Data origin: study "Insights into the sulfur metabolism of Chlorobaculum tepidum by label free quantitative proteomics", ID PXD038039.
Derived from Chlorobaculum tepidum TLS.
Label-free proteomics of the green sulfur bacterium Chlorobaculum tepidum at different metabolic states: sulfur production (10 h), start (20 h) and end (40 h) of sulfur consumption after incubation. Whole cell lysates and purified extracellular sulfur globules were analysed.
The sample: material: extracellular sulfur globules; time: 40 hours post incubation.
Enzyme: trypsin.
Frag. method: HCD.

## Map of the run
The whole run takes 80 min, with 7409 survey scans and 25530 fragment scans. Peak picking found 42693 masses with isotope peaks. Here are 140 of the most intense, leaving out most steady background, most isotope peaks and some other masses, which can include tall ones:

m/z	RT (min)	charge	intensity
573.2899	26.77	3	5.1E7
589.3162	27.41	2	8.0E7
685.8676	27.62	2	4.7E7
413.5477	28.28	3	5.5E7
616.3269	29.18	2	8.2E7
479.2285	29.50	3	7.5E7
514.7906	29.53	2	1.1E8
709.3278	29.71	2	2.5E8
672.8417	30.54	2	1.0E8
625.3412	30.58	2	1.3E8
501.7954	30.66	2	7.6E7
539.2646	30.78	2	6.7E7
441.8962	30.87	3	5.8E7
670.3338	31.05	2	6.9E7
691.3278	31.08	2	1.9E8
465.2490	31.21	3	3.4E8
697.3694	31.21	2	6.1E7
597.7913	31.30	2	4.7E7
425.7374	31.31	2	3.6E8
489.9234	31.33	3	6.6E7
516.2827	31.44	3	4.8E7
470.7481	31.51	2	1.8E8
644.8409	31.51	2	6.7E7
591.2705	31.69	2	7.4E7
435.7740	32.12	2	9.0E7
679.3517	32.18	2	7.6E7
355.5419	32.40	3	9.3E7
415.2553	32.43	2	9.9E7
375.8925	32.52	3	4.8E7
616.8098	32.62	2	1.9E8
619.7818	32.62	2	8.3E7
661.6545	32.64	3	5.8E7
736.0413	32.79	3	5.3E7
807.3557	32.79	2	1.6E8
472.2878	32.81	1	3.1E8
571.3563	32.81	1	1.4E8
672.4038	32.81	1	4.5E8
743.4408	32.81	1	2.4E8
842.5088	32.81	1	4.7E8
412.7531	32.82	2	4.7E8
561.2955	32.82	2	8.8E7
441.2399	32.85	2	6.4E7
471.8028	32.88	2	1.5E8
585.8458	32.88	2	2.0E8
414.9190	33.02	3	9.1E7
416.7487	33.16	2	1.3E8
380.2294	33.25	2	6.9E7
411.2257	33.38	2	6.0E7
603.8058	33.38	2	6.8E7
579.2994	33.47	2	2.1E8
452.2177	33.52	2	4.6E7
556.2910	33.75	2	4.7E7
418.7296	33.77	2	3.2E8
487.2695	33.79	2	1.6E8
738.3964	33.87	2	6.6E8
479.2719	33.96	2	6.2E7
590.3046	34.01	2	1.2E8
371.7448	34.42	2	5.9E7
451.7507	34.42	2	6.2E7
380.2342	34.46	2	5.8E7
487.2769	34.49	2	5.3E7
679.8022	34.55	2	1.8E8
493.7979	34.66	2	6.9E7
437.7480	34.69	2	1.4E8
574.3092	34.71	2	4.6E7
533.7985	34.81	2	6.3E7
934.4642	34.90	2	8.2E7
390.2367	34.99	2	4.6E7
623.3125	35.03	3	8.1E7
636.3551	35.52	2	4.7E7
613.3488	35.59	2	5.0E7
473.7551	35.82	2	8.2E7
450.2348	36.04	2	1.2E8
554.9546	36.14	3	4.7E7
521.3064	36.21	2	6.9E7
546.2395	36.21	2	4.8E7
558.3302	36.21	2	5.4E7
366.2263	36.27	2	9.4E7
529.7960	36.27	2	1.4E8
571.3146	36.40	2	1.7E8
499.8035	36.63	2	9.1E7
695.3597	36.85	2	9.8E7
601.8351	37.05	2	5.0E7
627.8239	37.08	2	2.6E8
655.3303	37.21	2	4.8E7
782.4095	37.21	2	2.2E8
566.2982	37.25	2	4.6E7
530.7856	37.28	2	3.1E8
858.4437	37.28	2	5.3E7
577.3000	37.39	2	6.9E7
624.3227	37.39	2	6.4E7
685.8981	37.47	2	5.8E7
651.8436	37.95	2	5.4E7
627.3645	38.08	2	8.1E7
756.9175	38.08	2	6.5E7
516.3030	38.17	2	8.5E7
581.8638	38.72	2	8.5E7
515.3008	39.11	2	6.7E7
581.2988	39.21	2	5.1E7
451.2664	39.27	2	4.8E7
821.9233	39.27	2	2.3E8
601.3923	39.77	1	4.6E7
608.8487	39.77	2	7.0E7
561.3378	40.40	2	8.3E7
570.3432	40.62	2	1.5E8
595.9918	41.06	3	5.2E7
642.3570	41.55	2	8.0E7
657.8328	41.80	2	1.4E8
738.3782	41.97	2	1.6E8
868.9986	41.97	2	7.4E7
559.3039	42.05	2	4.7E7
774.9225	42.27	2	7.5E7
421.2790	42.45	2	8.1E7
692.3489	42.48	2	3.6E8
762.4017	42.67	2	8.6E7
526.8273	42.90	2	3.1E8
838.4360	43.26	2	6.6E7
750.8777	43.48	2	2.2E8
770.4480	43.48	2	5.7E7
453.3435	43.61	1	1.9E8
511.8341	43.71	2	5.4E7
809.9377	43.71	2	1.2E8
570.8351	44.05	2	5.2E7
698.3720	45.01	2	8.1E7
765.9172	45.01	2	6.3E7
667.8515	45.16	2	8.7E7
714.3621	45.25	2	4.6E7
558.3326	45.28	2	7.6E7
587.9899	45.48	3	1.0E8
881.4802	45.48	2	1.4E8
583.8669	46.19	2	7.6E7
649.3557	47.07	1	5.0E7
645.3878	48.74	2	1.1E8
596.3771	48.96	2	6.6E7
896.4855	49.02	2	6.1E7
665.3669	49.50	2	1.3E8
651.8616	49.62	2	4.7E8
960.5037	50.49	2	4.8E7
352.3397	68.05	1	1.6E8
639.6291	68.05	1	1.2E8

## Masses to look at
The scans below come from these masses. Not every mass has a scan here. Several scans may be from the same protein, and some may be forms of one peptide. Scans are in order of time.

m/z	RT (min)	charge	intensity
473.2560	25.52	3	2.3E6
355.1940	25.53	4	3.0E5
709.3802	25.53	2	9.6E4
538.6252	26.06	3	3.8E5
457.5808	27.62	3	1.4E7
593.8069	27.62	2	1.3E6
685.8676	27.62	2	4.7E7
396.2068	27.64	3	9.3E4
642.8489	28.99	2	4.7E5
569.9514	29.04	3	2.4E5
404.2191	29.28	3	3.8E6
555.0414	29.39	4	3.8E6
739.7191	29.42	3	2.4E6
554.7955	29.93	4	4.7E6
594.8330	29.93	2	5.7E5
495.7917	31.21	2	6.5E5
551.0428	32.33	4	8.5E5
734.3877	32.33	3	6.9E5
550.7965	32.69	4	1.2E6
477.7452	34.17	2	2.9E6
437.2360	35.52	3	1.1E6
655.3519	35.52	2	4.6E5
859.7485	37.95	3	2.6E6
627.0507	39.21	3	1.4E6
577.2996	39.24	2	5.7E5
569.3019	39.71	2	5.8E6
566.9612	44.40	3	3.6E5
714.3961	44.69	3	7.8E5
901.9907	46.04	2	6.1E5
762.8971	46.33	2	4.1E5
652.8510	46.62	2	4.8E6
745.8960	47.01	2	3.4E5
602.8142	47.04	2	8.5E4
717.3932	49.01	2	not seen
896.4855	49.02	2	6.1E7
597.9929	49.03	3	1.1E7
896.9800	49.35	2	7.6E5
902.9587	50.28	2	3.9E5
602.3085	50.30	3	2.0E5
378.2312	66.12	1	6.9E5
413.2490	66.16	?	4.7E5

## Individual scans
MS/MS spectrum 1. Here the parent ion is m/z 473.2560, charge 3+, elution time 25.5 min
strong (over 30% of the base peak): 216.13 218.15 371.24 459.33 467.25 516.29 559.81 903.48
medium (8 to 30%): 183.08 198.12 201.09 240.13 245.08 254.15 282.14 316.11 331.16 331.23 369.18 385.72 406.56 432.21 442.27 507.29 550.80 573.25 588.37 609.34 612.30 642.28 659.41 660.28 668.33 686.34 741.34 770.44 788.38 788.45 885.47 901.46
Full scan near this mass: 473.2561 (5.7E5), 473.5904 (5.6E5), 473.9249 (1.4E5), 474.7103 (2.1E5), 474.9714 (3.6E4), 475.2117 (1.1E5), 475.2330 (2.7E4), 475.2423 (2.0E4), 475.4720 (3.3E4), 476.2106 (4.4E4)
Likeliest peptide: EAVSKDEAEKIAK, confident
Identified fragments:
b2-H2O	183.08
internal-SK-H2O	198.12
b2	201.09
internal-SK	216.13
y2	218.15
internal-DE	245.08
b3-H2O	282.14
internal-DEA	316.11
internal-SKD	331.16
y3	331.23
b4-H2O	369.18
y7-H2O²⁺	385.72
y11³⁺	406.56
internal-AEKI	442.27
y4	459.33
p-H2O³⁺	467.25
y9-H2O²⁺	507.29
y9²⁺	516.29
y10-H2O²⁺	550.80
y10²⁺	559.81
y5	588.37
y11²⁺	609.34
b6-H2O	612.30
y6	659.41
b7-H2O	741.34
y7-H2O	770.44
y7	788.45
y8-H2O	885.47
y8	903.48

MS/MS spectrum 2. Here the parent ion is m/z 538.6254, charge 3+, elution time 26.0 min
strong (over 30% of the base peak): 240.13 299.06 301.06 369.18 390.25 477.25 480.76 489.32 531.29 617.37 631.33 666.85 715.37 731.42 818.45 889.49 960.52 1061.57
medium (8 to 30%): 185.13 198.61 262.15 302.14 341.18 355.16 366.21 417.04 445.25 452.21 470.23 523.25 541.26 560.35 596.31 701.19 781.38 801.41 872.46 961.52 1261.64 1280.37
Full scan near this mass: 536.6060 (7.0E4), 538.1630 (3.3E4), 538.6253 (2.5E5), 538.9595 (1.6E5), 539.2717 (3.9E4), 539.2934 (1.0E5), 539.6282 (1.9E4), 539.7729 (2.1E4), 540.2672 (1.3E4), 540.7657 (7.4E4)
Likeliest peptide: IAPAAETAASNGAVKSR, confident
Identified fragments:
b2	185.13
internal-APA	240.13
y2	262.15
internal-AET	302.14
y7²⁺	366.21
internal-PAAE	369.18
y3	390.25
y9²⁺	445.25
internal-PAAET	470.23
y15³⁺	477.25
y10²⁺	480.76
y4	489.32
y11²⁺	531.29
internal-PAAETA	541.26
y5	560.35
y6	617.37
y13²⁺	631.33
y14²⁺	666.85
y15²⁺	715.37
y7	731.42
y8-NH3	801.41
y8	818.45
y9-NH3	872.46
y9	889.49
y10	960.52
y11	1061.57
y13	1261.64

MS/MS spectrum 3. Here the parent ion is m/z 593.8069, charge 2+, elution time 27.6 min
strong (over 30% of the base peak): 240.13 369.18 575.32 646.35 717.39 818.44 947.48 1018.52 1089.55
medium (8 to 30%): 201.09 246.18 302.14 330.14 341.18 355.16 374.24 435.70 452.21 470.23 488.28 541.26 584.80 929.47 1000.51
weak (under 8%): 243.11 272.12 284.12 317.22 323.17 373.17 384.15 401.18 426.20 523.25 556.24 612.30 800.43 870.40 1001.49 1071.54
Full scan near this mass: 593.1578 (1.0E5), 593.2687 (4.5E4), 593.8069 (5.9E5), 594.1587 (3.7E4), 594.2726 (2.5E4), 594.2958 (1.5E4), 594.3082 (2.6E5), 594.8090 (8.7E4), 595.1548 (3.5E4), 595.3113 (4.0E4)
Likeliest peptide: PAAETAASNGAVK, confident
Identified fragments:
internal-AE	201.09
b3	240.13
internal-NGA	243.11
y2	246.18
internal-AAE	272.12
internal-AET-H2O	284.12
internal-AET	302.14
y3	317.22
internal-ASNG	330.14
a4	341.18
b4	369.18
internal-AAET	373.17
y4	374.24
b5-H2O	452.21
b5	470.23
y5	488.28
b6-H2O	523.25
b6	541.26
y6	575.32
p-H2O²⁺	584.80
b7	612.30
y7	646.35
y8	717.39
y9-H2O	800.43
y9	818.44
b10	870.40
y10-H2O	929.47
y10	947.48
y11-H2O	1000.51
y11-NH3	1001.49
y11	1018.52
y12-H2O	1071.54
y12	1089.55

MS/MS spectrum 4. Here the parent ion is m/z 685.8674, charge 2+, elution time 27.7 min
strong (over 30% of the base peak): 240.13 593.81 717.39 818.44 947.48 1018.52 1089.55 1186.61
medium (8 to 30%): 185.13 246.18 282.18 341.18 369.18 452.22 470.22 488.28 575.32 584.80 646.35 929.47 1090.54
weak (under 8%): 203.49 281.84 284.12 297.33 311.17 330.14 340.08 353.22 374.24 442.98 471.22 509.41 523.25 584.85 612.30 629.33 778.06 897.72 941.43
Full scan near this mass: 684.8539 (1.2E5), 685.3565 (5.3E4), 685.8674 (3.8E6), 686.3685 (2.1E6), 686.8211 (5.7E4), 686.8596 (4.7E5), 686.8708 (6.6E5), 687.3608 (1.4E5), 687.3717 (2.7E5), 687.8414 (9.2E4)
Against scan 3, the neutral mass is about 184.12 Da heavier. The two peak together, so the shorter may have broken off the longer in the ion source. Shared peaks include that scan's y5, y6, y7, y8, y9, y10, y11 and y12.
Likeliest peptide: IAPAAETAASNGAVK, confident
Identified fragments:
b2	185.13
internal-APA	240.13
y2	246.18
b3	282.18
internal-APAA	311.17
internal-ASNG	330.14
b4	353.22
internal-PAAE	369.18
y4	374.24
internal-PAAET	470.22
y5	488.28
y6	575.32
y13-H2O²⁺	584.80
y13²⁺	593.81
y14²⁺	629.33
y7	646.35
y8	717.39
y9	818.44
y10-H2O	929.47
y10	947.48
y11	1018.52
y12	1089.55
y13	1186.61

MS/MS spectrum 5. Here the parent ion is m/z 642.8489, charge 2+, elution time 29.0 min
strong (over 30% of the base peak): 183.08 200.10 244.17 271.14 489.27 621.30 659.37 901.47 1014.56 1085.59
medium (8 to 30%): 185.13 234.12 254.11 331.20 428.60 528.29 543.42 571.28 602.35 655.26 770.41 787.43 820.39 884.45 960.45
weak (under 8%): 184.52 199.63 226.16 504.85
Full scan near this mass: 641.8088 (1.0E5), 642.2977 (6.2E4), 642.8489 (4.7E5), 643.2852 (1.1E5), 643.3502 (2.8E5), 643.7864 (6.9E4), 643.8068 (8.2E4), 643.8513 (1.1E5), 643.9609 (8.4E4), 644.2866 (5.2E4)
Likeliest peptide: AQALNQGLGTSPK, confident
Identified fragments:
b2-NH3	183.08
internal-AL	185.13
b2	200.10
y2-H2O	226.16
y2	244.17
b3-NH3	254.11
b3	271.14
y3	331.20
y5	489.27
y6	602.35
y7	659.37
y8-NH3	770.41
y8	787.43
y9-NH3	884.45
y9	901.47
y10	1014.56
y11	1085.59

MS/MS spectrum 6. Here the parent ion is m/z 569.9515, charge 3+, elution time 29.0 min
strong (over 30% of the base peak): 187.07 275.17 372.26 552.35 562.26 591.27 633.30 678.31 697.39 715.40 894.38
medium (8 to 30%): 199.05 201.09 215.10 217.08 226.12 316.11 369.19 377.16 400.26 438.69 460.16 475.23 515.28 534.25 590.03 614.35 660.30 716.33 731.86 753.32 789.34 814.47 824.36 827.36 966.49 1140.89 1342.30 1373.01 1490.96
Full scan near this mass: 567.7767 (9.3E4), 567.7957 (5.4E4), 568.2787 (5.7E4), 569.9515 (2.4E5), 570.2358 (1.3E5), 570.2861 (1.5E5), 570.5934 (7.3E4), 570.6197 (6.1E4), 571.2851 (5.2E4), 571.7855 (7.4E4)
Likeliest peptide: KTGIDVTVSESGSGN(+0.98)GAK, probable
Identified fragments:
internal-DV	215.10
internal-SE	217.08
y3	275.17
a4	372.26
b4	400.26
y10-H2O²⁺	438.69
b5	515.28
y6	534.25
y7	591.27
b6	614.35
y8-H2O	660.30
y8	678.31
b7-H2O	697.39
b7	715.40
y9-H2O	789.34
b8	814.47
y10	894.38

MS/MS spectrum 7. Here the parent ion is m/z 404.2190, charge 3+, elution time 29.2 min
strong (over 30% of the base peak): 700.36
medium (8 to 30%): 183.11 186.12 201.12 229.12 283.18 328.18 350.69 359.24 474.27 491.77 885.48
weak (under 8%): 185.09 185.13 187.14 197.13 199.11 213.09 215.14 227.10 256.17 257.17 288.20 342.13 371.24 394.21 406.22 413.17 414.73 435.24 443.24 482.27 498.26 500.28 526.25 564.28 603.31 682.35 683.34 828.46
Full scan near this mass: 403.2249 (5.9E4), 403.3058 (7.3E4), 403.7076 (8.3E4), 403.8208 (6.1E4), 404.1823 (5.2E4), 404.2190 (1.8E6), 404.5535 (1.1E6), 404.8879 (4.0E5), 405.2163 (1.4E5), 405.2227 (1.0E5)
Likeliest peptide: LDPGKPEDAIR, confident
Identified fragments:
internal-DP-CO	185.09
internal-AI	185.13
internal-GK	186.12
internal-PE-CO	199.11
a2	201.12
internal-DP	213.09
internal-PE	227.10
b2	229.12
internal-PGK	283.18
y2	288.20
y9³⁺	328.18
internal-PED	342.13
y6²⁺	350.69
y3	359.24
y7-NH3²⁺	406.22
internal-PEDA	413.17
y7²⁺	414.73
y8²⁺	443.24
y4	474.27
y9²⁺	491.77
internal-PEDAI	526.25
y5	603.31
y6-H2O	682.35
y6-NH3	683.34
y6	700.36
y7	828.46
y8	885.48

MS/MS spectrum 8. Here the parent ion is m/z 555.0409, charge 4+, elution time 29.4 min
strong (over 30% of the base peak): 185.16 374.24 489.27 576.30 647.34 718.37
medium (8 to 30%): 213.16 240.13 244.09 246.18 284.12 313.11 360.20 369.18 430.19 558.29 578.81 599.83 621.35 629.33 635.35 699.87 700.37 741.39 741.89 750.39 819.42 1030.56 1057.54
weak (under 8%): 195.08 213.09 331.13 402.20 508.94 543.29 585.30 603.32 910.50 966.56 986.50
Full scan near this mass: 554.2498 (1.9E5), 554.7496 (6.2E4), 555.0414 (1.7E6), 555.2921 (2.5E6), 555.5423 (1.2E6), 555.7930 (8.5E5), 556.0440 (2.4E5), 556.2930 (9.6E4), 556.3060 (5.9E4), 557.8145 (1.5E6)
Likeliest peptide: LVM(+15.99)KDDKIAPAAETAASN(+0.98)GAVK, confident
Identified fragments:
a2	185.16
b2	213.16
internal-APA	240.13
internal-N(+0.98)GA	244.09
y2	246.18
internal-ASN(+0.98)G	331.13
b3	360.20
internal-PAAE	369.18
y4	374.24
y5	489.27
y6-H2O	558.29
y6	576.30
b11²⁺	599.83
b5	603.32
y7-H2O	629.33
b12²⁺	635.35
y7	647.34
b13²⁺	699.87
y8-H2O	700.37
y8	718.37
b14-H2O²⁺	741.39
b14-H2O²⁺+i	741.89
b14²⁺	750.39
y9	819.42
b9-CH4SO	966.56
b9	1030.56

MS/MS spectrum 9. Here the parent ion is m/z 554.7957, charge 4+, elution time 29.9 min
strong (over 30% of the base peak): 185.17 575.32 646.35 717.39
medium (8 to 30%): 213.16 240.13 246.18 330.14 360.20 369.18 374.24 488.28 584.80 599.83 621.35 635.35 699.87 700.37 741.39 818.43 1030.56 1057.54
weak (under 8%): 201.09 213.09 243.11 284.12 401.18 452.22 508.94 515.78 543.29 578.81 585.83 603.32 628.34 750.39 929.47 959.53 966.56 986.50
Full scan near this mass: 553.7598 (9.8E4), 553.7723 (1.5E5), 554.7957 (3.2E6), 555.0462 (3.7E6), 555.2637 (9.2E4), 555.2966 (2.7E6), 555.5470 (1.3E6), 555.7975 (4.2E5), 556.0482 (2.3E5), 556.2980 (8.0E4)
Against scan 8, the neutral mass is about 0.98 Da lighter. Shared peaks include that scan's b5, b9, b11²⁺, b12²⁺, b13²⁺, b14²⁺, y2 and y4. Moved by the same mass: scan 8's y6 to 575.32, y7 to 646.35, y8 to 717.39, y9 to 818.43.
Likeliest peptide: LVM(+15.99)KDDKIAPAAETAASNGAVK, confident
Identified fragments:
a2	185.17
internal-AE	201.09
b2	213.16
internal-APA	240.13
internal-NGA	243.11
y2	246.18
internal-ASNG	330.14
b3	360.20
internal-PAAE	369.18
y4	374.24
b9²⁺	515.78
y6	575.32
y13-H2O²⁺	584.80
b11²⁺	599.83
b5	603.32
y7-H2O	628.34
b12²⁺	635.35
y7	646.35
b13²⁺	699.87
b13²⁺+i	700.37
y8	717.39
b14-H2O²⁺	741.39
b14²⁺	750.39
y9	818.43
y10-H2O	929.47
b8	959.53
b9-CH4SO	966.56
b9	1030.56

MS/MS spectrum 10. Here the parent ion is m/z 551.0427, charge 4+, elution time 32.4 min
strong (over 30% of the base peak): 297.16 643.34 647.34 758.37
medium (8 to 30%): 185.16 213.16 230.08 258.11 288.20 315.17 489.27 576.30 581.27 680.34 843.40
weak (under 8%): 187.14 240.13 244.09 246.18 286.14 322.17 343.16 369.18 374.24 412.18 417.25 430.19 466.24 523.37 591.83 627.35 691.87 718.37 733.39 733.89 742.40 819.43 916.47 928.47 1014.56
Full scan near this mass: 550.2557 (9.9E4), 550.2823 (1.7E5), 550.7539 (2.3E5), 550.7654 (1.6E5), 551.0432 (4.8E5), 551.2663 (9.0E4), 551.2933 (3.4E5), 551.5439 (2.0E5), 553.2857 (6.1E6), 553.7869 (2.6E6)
Against scan 8, this peptide measures about 15.99 Da lighter. Recurring here: scan 8's b2, y2, y4, y5, y6, y7, y8 and y9. Moved by the same mass, divided by the ion's charge: that scan's b9 to 1014.56, b11²⁺ to 591.83, b12²⁺ to 627.35, b13²⁺ to 691.87.
Likeliest peptide: LVMKDDKIAPAAETAASN(+0.98)GAVK, confident
Identified fragments:
a2	185.16
b2	213.16
internal-APA	240.13
internal-N(+0.98)GA	244.09
y2	246.18
y7-H2O²⁺	315.17
b6-NH3²⁺	343.16
internal-PAAE	369.18
y4	374.24
y5	489.27
y6	576.30
b11²⁺	591.83
b12²⁺	627.35
y7	647.34
b13²⁺	691.87
y8	718.37
b14-H2O²⁺	733.39
b14-H2O²⁺+i	733.89
y9	819.43
b9	1014.56

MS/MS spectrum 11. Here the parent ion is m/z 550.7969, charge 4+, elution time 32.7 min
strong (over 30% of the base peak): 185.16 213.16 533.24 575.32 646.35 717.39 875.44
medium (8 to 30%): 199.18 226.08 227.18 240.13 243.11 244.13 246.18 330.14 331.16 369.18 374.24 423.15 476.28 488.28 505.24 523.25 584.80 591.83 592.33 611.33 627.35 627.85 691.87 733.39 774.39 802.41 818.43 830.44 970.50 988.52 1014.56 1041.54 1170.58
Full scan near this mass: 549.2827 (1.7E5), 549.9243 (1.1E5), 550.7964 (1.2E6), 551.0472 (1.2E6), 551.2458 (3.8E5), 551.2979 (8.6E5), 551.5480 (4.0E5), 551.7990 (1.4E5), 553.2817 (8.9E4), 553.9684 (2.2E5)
Against scan 10, this peptide measures about 0.98 Da lighter. The peaks in common include scan 10's b2, b9, b11²⁺, b12²⁺, b13²⁺, y2 and y4. Shifted by that mass: that scan's y5 to 488.28, y6 to 575.32, y7 to 646.35, y8 to 717.39, y9 to 818.43.
Likeliest peptide: LVMKDDKIAPAAETAASNGAVK, confident
Identified fragments:
a2	185.16
b2	213.16
internal-APA	240.13
internal-NGA	243.11
internal-KD	244.13
y2	246.18
internal-ASNG	330.14
internal-TAAS	331.16
internal-PAAE	369.18
y4	374.24
y5	488.28
y6	575.32
y13-H2O²⁺	584.80
b11²⁺	591.83
b11²⁺+i	592.33
b12²⁺	627.35
b12²⁺+i	627.85
y7	646.35
b13²⁺	691.87
y8	717.39
b14-H2O²⁺	733.39
y9	818.43
b7	830.44
b9	1014.56

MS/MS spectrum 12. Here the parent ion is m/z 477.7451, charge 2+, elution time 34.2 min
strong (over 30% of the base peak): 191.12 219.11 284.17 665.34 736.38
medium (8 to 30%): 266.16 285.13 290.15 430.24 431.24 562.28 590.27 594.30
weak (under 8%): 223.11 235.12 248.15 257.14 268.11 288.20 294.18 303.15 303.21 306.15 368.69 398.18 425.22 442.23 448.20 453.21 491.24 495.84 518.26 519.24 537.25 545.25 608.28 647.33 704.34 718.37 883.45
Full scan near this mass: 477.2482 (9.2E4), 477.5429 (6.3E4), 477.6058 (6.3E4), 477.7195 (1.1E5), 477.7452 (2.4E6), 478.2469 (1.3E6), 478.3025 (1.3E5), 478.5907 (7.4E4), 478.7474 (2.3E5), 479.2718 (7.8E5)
Likeliest peptide: AFAAYFHK, confident
Identified fragments:
a2	191.12
b2	219.11
internal-FH-CO	257.14
y2-H2O	266.16
y2	284.17
internal-FH	285.13
b3	290.15
internal-AAY	306.15
y6²⁺	368.69
y3	431.24
y7²⁺	442.23
internal-YFH	448.20
internal-FAAY	453.21
internal-AYFH	519.24
y4	594.30
y5	665.34
y6	736.38
y7	883.45

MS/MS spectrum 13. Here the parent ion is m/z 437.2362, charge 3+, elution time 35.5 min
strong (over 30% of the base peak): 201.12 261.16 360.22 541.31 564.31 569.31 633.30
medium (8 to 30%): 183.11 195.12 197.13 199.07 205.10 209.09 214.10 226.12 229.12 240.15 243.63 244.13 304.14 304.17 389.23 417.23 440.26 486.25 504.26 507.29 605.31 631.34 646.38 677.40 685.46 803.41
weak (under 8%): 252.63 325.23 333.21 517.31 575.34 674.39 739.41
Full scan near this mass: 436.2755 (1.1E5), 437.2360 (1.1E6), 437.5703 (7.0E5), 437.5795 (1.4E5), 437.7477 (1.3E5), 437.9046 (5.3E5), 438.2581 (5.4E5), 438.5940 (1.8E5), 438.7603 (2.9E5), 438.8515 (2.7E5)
Likeliest peptide: RM(+15.99)ISELGFVNK, confident
Identified fragments:
internal-IS-H2O	183.11
internal-IS	201.12
internal-GF	205.10
b2-CH4SO	240.15
b4-H2O²⁺	243.63
y2-NH3	244.13
b4²⁺	252.63
y2	261.16
b2	304.14
internal-GFV	304.17
y3	360.22
a3	389.23
b3	417.23
b4-CH4SO	440.26
b4-H2O	486.25
b4	504.26
y4	507.29
y5	564.31
b5-CH4SO	569.31
a5	605.31
b5	633.30
y6	677.40
b7-CH4SO	739.41
b7	803.41

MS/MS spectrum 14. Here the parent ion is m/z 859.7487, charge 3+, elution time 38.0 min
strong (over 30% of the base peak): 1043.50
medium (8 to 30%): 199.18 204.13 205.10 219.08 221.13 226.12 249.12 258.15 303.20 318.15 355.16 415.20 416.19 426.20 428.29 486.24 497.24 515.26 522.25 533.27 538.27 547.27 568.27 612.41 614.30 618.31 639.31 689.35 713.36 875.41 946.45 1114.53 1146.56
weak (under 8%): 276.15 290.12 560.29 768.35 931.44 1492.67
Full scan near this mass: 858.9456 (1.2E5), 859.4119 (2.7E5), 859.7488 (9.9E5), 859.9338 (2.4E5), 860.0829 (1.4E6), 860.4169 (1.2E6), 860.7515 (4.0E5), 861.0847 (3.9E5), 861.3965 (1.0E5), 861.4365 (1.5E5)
Likeliest peptide: FGVSAAPAVM(+15.99)AGAVM(+15.99)AAPAGEAAAAEEK, probable
Identified fragments:
b2	205.10
internal-M(+15.99)A	219.08
internal-PAG	226.12
y2-H2O	258.15
y2	276.15
internal-M(+15.99)AA	290.12
internal-AVM(+15.99)	318.15
internal-PAGE	355.16
internal-PAVM(+15.99)	415.20
internal-PAGEA	426.20
internal-PAVM(+15.99)A	486.24
internal-PAGEAA	497.24
b6-H2O	515.26
y11²⁺	522.25
b6	533.27
y5	547.27
y6	618.31
y7	689.35
y9	875.41
y10	946.45
y11	1043.50
y12	1114.53
b13	1146.56

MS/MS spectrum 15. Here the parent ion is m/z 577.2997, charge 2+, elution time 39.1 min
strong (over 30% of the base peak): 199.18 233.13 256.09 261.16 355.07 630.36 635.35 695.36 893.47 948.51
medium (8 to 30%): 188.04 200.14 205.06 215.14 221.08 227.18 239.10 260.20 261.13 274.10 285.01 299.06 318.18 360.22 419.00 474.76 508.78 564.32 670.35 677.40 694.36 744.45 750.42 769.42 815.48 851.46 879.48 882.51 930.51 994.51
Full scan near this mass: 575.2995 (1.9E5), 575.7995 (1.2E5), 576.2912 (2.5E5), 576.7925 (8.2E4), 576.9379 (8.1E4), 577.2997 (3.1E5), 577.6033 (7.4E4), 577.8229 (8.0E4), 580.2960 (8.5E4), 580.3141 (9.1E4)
Against scan 13, the neutral mass is about 156.10 Da lighter. Shared peaks include scan 13's y2, y3, y5 and y6. Shifted by that mass: that scan's b3 to 261.13 (b2 here).
Likeliest peptide: M(+15.99)ISELGFVNK, confident
Identified fragments:
a2	233.13
b2	261.13
y2	261.16
internal-LGF	318.18
y3	360.22
y5	564.32
y6	677.40
y8	893.47

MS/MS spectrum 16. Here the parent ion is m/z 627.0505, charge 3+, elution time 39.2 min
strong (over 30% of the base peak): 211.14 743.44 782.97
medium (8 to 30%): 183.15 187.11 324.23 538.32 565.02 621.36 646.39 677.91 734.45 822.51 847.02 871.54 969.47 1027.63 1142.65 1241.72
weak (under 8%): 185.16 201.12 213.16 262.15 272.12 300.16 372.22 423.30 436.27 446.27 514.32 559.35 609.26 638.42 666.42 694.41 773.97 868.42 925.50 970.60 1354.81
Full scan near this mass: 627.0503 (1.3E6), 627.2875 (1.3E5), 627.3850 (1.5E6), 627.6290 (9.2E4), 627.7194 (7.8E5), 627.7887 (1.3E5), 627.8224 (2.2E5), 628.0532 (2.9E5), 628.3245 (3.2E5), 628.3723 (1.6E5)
Likeliest peptide: SVKPLIVN(+0.98)GVKPSIATVR, confident
Identified fragments:
internal-PL-CO	183.15
internal-IV-CO	185.16
b2	187.11
internal-SI	201.12
internal-PL	211.14
internal-IV	213.16
internal-VN(+0.98)G	272.12
internal-PLI	324.23
y7²⁺	372.22
internal-PLIV	423.30
y8²⁺	436.27
y4	446.27
y10²⁺	514.32
internal-PLIVN(+0.98)	538.32
y5	559.35
y16³⁺	565.02
y12²⁺	621.36
b6	638.42
y6	646.39
y13²⁺	677.91
y14²⁺	734.45
y7	743.44
y15-H2O²⁺	773.97
y15²⁺	782.97
y16²⁺	847.02
y8	871.54
y9	970.60
y10	1027.63
y11	1142.65
y12	1241.72
y13	1354.81

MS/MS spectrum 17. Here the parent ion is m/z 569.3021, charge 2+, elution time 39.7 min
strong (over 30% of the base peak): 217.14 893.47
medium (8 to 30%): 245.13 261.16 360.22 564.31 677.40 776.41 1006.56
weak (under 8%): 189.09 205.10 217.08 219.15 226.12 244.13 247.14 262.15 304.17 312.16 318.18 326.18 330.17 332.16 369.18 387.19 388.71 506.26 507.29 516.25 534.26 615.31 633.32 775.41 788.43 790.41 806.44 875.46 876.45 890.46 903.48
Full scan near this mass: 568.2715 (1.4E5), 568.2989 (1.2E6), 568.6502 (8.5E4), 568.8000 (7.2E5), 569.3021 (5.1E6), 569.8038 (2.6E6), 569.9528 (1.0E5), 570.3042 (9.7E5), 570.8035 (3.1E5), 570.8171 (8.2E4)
Compared with scan 15, the neutral mass is about 16.00 Da lighter. Recurring here: that scan's y2, y3, y5, y6 and y8. Moved by the same mass: that scan's b2 to 245.13.
Likeliest peptide: MISELGFVNK, confident
Identified fragments:
internal-SE-CO	189.09
internal-GF	205.10
internal-SE	217.08
a2	217.14
internal-FV-CO	219.15
y2-NH3	244.13
b2	245.13
internal-FV	247.14
y2	261.16
a3	304.17
internal-ISE-H2O	312.16
internal-LGF	318.18
internal-ISE	330.17
b3	332.16
y3	360.22
internal-SELG	387.19
y4	507.29
y5	564.31
y6	677.40
y7-H2O	788.43
y7	806.44
y8-H2O	875.46
y8-NH3	876.45
y8	893.47
y9	1006.56

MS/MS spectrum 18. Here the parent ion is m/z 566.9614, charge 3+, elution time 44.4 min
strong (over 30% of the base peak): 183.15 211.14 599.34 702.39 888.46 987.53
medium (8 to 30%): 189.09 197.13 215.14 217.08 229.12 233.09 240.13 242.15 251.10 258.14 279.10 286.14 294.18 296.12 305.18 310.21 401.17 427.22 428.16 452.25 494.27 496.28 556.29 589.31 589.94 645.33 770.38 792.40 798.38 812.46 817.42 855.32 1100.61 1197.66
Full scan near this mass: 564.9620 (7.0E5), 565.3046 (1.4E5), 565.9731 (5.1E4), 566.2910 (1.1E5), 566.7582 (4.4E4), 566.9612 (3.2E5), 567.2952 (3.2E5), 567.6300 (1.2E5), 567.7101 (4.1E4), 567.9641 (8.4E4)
Likeliest peptide: DGIDTPLVADIHFSAK, confident
Identified fragments:
internal-PL-CO	183.15
internal-DT-CO	189.09
internal-PL	211.14
internal-DT	217.08
internal-ID	229.12
a3	258.14
b3	286.14
y3	305.18
internal-PLV	310.21
b4	401.17
internal-IDTP	427.22
y4	452.25
y9²⁺	494.27
internal-PLVAD	496.28
y5	589.31
y11²⁺	599.34
y6	702.39
y7	817.42
y8	888.46
y9	987.53
y10	1100.61
y11	1197.66

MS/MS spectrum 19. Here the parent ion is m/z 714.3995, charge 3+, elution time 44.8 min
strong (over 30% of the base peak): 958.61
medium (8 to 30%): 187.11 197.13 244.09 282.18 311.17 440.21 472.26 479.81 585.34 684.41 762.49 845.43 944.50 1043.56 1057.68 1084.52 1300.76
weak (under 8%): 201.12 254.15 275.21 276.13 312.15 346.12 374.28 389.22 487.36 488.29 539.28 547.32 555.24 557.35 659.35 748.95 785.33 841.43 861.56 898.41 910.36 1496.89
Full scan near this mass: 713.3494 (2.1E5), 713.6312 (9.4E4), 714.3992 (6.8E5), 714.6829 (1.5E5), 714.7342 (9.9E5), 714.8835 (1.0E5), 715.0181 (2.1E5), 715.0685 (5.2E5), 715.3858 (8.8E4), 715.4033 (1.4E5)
Likeliest peptide: VSLTEDPVNEVPVGFAIVKK, confident
Identified fragments:
b2	187.11
internal-PV	197.13
internal-SL	201.12
internal-NE	244.09
internal-PVG	254.15
y2	275.21
internal-GFA	276.13
b3-H2O	282.18
internal-PVN	311.17
internal-DPV	312.15
internal-TED	346.12
y3	374.28
internal-GFAI	389.22
internal-PVNE	440.21
internal-PVGFA	472.26
y9²⁺	479.81
y4	487.36
internal-PVNEV	539.28
internal-PVGFAI	585.34
y14²⁺	748.95
y7	762.49
b8	841.43
y8	861.56
y9	958.61
y10	1057.68
b10	1084.52
y12	1300.76
y14	1496.89

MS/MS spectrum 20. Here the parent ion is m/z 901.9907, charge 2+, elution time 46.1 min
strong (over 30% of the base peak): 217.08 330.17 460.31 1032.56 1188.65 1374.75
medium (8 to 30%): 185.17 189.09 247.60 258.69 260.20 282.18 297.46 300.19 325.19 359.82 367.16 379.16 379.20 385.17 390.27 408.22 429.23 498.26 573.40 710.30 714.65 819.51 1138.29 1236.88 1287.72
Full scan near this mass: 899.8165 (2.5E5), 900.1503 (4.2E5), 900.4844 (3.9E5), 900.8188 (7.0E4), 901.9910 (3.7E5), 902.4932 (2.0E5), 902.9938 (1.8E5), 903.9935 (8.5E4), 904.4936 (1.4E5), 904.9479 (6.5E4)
Likeliest peptide: SELVSVGVGSAEDISLLK, confident
Identified fragments:
a2	189.09
b2	217.08
y2	260.20
internal-LVS-H2O	282.18
internal-LVS	300.19
b3	330.17
b4	429.23
y4	460.31
b5-H2O	498.26
y5	573.40
y10	1032.56
y12	1188.65
y13	1287.72
y14	1374.75

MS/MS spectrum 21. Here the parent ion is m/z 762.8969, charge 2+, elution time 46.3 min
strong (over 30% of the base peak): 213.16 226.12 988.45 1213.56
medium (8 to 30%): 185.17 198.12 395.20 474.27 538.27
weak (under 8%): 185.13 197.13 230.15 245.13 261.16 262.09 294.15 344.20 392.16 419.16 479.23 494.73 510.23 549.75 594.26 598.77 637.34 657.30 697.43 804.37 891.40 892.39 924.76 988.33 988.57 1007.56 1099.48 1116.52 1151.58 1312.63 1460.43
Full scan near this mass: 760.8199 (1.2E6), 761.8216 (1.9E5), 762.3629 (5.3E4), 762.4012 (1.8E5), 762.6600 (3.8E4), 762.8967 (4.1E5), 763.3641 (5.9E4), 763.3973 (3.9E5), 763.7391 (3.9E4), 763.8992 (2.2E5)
Likeliest peptide: VLVPQPSFFDYGR, confident
Identified fragments:
a2	185.17
internal-VP	197.13
internal-PQ-CO	198.12
b2	213.16
internal-PQ	226.12
y3	395.20
internal-PSFF	479.23
y8²⁺	494.73
y4	510.23
y9-H2O²⁺	549.75
internal-PSFFD	594.26
y10-NH3²⁺	598.77
y5	657.30
y6	804.37
y7	891.40
y8	988.45
y9-NH3	1099.48
y9	1116.52
y10	1213.56
y11	1312.63

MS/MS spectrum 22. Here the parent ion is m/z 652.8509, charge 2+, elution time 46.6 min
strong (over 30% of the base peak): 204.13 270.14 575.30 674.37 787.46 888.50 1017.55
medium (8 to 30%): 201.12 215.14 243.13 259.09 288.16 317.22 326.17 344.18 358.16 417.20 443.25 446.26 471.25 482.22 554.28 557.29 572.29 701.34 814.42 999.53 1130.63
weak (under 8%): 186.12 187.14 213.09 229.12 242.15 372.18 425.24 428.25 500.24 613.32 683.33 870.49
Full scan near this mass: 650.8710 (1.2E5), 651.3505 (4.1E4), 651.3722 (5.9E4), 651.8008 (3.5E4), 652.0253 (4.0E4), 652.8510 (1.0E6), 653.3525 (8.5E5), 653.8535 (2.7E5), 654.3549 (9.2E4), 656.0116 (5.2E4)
Likeliest peptide: SSIETLVEEIGK, confident
Identified fragments:
y2-H2O	186.12
internal-TL-CO	187.14
internal-SI	201.12
y2	204.13
internal-TL	215.14
internal-VE	229.12
internal-IE	243.13
internal-EE	259.09
b3-H2O	270.14
b3	288.16
y3	317.22
internal-IET-H2O	326.17
internal-IET	344.18
internal-VEE	358.16
internal-EEI	372.18
b4	417.20
y4-H2O	428.25
internal-ETLV	443.25
y4	446.26
internal-LVEE	471.25
b5-H2O	500.24
y5-H2O	557.29
y5	575.30
b6-H2O	613.32
y6	674.37
y7	787.46
y8-H2O	870.49
y8	888.50
y9-H2O	999.53
y9	1017.55
y10	1130.63

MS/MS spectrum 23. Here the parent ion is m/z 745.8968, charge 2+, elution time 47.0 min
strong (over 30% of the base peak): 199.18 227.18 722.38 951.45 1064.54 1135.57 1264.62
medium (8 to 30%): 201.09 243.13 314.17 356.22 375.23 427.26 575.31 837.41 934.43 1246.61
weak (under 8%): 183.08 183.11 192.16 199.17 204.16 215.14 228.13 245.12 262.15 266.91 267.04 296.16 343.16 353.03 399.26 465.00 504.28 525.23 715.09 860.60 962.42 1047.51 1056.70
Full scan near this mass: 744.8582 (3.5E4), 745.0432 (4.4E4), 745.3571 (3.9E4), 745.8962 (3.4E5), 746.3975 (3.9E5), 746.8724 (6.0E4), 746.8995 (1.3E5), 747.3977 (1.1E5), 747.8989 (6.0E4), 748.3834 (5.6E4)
Likeliest peptide: LIEALNDFAELSR, confident
Identified fragments:
internal-EA-H2O	183.08
a2	199.18
internal-EA	201.09
internal-IE-CO	215.14
b2	227.18
internal-LN	228.13
internal-IE	243.13
y2-NH3	245.12
y2	262.15
internal-IEA-H2O	296.16
internal-IEA	314.17
internal-LND	343.16
b3	356.22
y3	375.23
a4	399.26
b4	427.26
y4	504.28
y5	575.31
y6	722.38
y7	837.41
y8-NH3	934.43
y8	951.45
y9-NH3	1047.51
y9	1064.54
y10	1135.57
y11-H2O	1246.61
y11	1264.62

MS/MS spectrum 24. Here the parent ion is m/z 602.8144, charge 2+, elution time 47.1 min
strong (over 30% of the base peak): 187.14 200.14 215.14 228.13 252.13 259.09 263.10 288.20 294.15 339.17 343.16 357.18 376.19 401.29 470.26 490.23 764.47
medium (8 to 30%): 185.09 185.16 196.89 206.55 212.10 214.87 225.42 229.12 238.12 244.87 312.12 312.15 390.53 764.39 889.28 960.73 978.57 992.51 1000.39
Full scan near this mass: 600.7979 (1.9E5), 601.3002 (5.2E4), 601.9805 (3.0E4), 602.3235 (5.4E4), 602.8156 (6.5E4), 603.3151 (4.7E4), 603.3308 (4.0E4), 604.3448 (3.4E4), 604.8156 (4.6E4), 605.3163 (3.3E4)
Likeliest peptide: (-17.03)-QAEEYSLLLR, probable
Identified fragments:
y2	288.20
b3	312.12
y3	401.29
y6	764.47

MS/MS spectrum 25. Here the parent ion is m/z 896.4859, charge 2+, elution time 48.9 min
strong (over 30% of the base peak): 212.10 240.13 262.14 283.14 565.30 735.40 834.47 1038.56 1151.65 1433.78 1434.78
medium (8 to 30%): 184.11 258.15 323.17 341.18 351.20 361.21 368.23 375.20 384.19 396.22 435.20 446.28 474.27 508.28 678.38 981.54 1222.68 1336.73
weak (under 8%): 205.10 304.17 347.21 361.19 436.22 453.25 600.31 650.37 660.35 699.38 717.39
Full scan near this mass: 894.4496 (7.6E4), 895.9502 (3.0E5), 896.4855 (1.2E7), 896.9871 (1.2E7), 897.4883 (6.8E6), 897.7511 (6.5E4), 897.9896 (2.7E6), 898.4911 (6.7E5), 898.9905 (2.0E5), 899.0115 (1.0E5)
Likeliest peptide: VASTPNAIGFVGLGFVDK, confident
Identified fragments:
internal-PN-CO	184.11
internal-GF	205.10
internal-PN	212.10
b3-H2O	240.13
b3	258.15
y2	262.14
internal-PNA	283.14
internal-GFV	304.17
b4-H2O	341.18
internal-GFVG	361.19
y3	361.21
internal-GLGF	375.20
internal-TPNA	384.19
internal-PNAI	396.22
internal-PNAIG	453.25
y4	508.28
y5	565.30
internal-PNAIGF	600.31
y13-NH3²⁺	660.35
y6	678.38
y14²⁺	717.39
y7	735.40
y8	834.47
y9	981.54
y10	1038.56
y11	1151.65
y12	1222.68
y13	1336.73
y14	1433.78
y14+i	1434.78

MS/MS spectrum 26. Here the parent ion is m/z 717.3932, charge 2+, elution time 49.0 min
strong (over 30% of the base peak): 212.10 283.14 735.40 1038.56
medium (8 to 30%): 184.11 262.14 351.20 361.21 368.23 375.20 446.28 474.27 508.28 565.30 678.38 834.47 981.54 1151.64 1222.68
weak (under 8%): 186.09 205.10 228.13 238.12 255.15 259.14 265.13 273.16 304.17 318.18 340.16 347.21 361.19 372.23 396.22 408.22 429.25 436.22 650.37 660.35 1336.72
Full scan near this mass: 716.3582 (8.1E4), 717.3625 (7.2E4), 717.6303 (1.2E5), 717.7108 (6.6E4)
Against scan 25, this peptide measures about 358.19 Da lighter. Recurring here: that scan's y6, y7, y8, y9, y10, y11, y12 and y13.
Likeliest peptide: PNAIGFVGLGFVDK, confident
Identified fragments:
a2	184.11
internal-NA	186.09
internal-GF	205.10
b2	212.10
internal-GLG	228.13
a3	255.15
y2	262.14
b3-H2O	265.13
b3	283.14
internal-GFV	304.17
internal-IGF	318.18
internal-GFVG	361.19
y3	361.21
a4	368.23
internal-GLGF	375.20
b4	396.22
b5-NH3	436.22
y4	508.28
y5	565.30
y13-NH3²⁺	660.35
y6	678.38
y7	735.40
y8	834.47
y9	981.54
y10	1038.56
y11	1151.64
y12	1222.68
y13	1336.72

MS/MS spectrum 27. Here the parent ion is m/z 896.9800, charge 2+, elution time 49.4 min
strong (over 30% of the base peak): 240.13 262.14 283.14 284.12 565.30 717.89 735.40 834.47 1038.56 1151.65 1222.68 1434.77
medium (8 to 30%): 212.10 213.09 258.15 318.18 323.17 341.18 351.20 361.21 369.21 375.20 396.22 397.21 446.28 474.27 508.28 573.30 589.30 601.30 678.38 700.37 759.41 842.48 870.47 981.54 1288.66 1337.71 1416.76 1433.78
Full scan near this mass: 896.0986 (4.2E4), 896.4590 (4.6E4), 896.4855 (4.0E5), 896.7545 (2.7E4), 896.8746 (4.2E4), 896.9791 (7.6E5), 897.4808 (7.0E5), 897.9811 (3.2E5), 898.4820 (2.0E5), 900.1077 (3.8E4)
Relative to scan 25, the neutral mass is about 0.99 Da heavier. The peaks in common include scan 25's y5, y6, y7, y8, y9, y10, y11 and y12. Shifted by that mass, divided by the ion's charge: scan 25's y13 to 1337.71, y14 to 1434.77, y14²⁺ to 717.89.
Likeliest peptide: VASTPN(+0.98)AIGFVGLGFVDK, confident
Identified fragments:
internal-PN(+0.98)	213.09
b3-H2O	240.13
b3	258.15
y2	262.14
internal-PN(+0.98)A	284.12
internal-IGF	318.18
b4-H2O	341.18
y3	361.21
internal-GLGF	375.20
internal-PN(+0.98)AI	397.21
y4	508.28
y5	565.30
internal-PN(+0.98)AIGF	601.30
y6	678.38
y14²⁺	717.89
y7	735.40
y15-H2O²⁺	759.41
y8	834.47
y9	981.54
y10	1038.56
y11	1151.65
y12	1222.68
y13	1337.71
y14-H2O	1416.76
y14	1434.77

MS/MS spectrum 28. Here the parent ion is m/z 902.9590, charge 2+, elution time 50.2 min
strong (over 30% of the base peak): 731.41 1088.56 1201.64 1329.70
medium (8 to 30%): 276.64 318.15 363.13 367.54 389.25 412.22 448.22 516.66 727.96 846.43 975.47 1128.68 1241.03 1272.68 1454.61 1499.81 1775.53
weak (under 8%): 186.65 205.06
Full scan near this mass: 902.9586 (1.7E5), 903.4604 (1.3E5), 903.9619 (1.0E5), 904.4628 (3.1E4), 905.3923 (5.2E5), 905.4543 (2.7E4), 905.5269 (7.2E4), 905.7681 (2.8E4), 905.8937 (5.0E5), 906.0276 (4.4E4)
Likeliest peptide: SAM(+15.99)GIGALLEDGLGDTIR, confident
Identified fragments:
internal-M(+15.99)G	205.06
internal-M(+15.99)GI	318.15
b4	363.13
y3	389.25
b5-CH4SO	412.22
y7	731.41
y8	846.43
y9	975.47
y10	1088.56
y11	1201.64
y12	1272.68
y13	1329.70
y15	1499.81

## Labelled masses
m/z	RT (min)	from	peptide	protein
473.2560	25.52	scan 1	EAVSKDEAEKIAK	rplL
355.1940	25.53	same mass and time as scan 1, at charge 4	EAVSKDEAEKIAK	rplL
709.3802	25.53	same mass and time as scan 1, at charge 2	EAVSKDEAEKIAK	rplL
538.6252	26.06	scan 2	IAPAAETAASNGAVKSR	Phosphate-binding protein (Q8KDZ9)
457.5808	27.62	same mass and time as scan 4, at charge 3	IAPAAETAASNGAVK	Phosphate-binding protein (Q8KDZ9)
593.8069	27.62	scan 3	PAAETAASNGAVK	Phosphate-binding protein (Q8KDZ9)
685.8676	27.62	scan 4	IAPAAETAASNGAVK	Phosphate-binding protein (Q8KDZ9)
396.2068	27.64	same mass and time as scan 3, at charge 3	PAAETAASNGAVK	Phosphate-binding protein (Q8KDZ9)
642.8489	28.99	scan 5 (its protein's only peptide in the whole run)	AQALNQGLGTSPK	Polysulfide reductase, subunit B, putative (Q8KF37) (rests on one peptide)
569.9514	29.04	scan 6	KTGIDVTVSESGSGN(+0.98)GAK	Phosphate-binding protein (Q8KDZ9)
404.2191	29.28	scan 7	LDPGKPEDAIR	ispG
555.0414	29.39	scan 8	LVM(+15.99)KDDKIAPAAETAASN(+0.98)GAVK	Phosphate-binding protein (Q8KDZ9)
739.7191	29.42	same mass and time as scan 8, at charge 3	LVM(+15.99)KDDKIAPAAETAASN(+0.98)GAVK	Phosphate-binding protein (Q8KDZ9)
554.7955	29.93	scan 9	LVM(+15.99)KDDKIAPAAETAASNGAVK	Phosphate-binding protein (Q8KDZ9)
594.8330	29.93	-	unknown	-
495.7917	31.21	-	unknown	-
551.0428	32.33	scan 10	LVMKDDKIAPAAETAASN(+0.98)GAVK	Phosphate-binding protein (Q8KDZ9)
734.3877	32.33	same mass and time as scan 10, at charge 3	LVMKDDKIAPAAETAASN(+0.98)GAVK	Phosphate-binding protein (Q8KDZ9)
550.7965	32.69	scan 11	LVMKDDKIAPAAETAASNGAVK	Phosphate-binding protein (Q8KDZ9)
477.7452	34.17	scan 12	AFAAYFHK	Phosphate-binding protein (Q8KDZ9)
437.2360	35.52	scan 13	RM(+15.99)ISELGFVNK	Phosphate-binding protein (Q8KDZ9)
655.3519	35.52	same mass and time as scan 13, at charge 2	RM(+15.99)ISELGFVNK	Phosphate-binding protein (Q8KDZ9)
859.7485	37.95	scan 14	FGVSAAPAVM(+15.99)AGAVM(+15.99)AAPAGEAAAAEEK	rplL
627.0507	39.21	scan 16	SVKPLIVN(+0.98)GVKPSIATVR	Phosphate-binding protein (Q8KDZ9)
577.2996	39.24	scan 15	M(+15.99)ISELGFVNK	Phosphate-binding protein (Q8KDZ9)
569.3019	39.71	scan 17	MISELGFVNK	Phosphate-binding protein (Q8KDZ9)
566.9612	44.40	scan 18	DGIDTPLVADIHFSAK	ispG
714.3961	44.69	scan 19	VSLTEDPVNEVPVGFAIVKK	ispG
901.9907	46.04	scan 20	SELVSVGVGSAEDISLLK	ispG
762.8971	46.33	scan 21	VLVPQPSFFDYGR	threonine-phosphate decarboxylase (Q8KDV5)
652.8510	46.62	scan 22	SSIETLVEEIGK	rplL
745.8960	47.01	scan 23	LIEALNDFAELSR	threonine-phosphate decarboxylase (Q8KDV5)
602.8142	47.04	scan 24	(-17.03)-QAEEYSLLLR	Protoporphyrinogen IX oxidase (Q8KCB9)
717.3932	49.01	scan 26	PNAIGFVGLGFVDK	Phosphate-binding protein (Q8KDZ9)
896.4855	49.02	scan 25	VASTPNAIGFVGLGFVDK	Phosphate-binding protein (Q8KDZ9)
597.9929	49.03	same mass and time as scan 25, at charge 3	VASTPNAIGFVGLGFVDK	Phosphate-binding protein (Q8KDZ9)
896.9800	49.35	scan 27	VASTPN(+0.98)AIGFVGLGFVDK	Phosphate-binding protein (Q8KDZ9)
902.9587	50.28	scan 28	SAM(+15.99)GIGALLEDGLGDTIR	ispG
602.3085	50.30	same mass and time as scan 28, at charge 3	SAM(+15.99)GIGALLEDGLGDTIR	ispG
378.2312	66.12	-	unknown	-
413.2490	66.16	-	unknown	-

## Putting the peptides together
- Scans 1, 14 and 22: 3 peptides of Large ribosomal subunit protein bL12 (rplL, Q8KG16). These scans cover residues 2-13, 30-57 and 102-114 of its 126 residues.
- Scans 2, 3, 4, 6, 8, 9, 10, 11, 12, 13, 15, 16, 17, 25, 26 and 27: 11 peptides of Phosphate-binding protein (CT0895, Q8KDZ9). These scans cover residues 42-67, 165-224 and 260-270 of its 270 residues.
- Scans 7, 18, 19, 20 and 28: 5 peptides of 4-hydroxy-3-methylbut-2-en-1-yl diphosphate synthase (flavodoxin) (ispG, Q8KG23). These scans cover residues 148-163, 316-353 and 437-465 of its 746 residues.
- Scans 21 and 23: 2 peptides of threonine-phosphate decarboxylase (CT0939, Q8KDV5). These scans cover residues 96-108 and 346-358 of its 369 residues.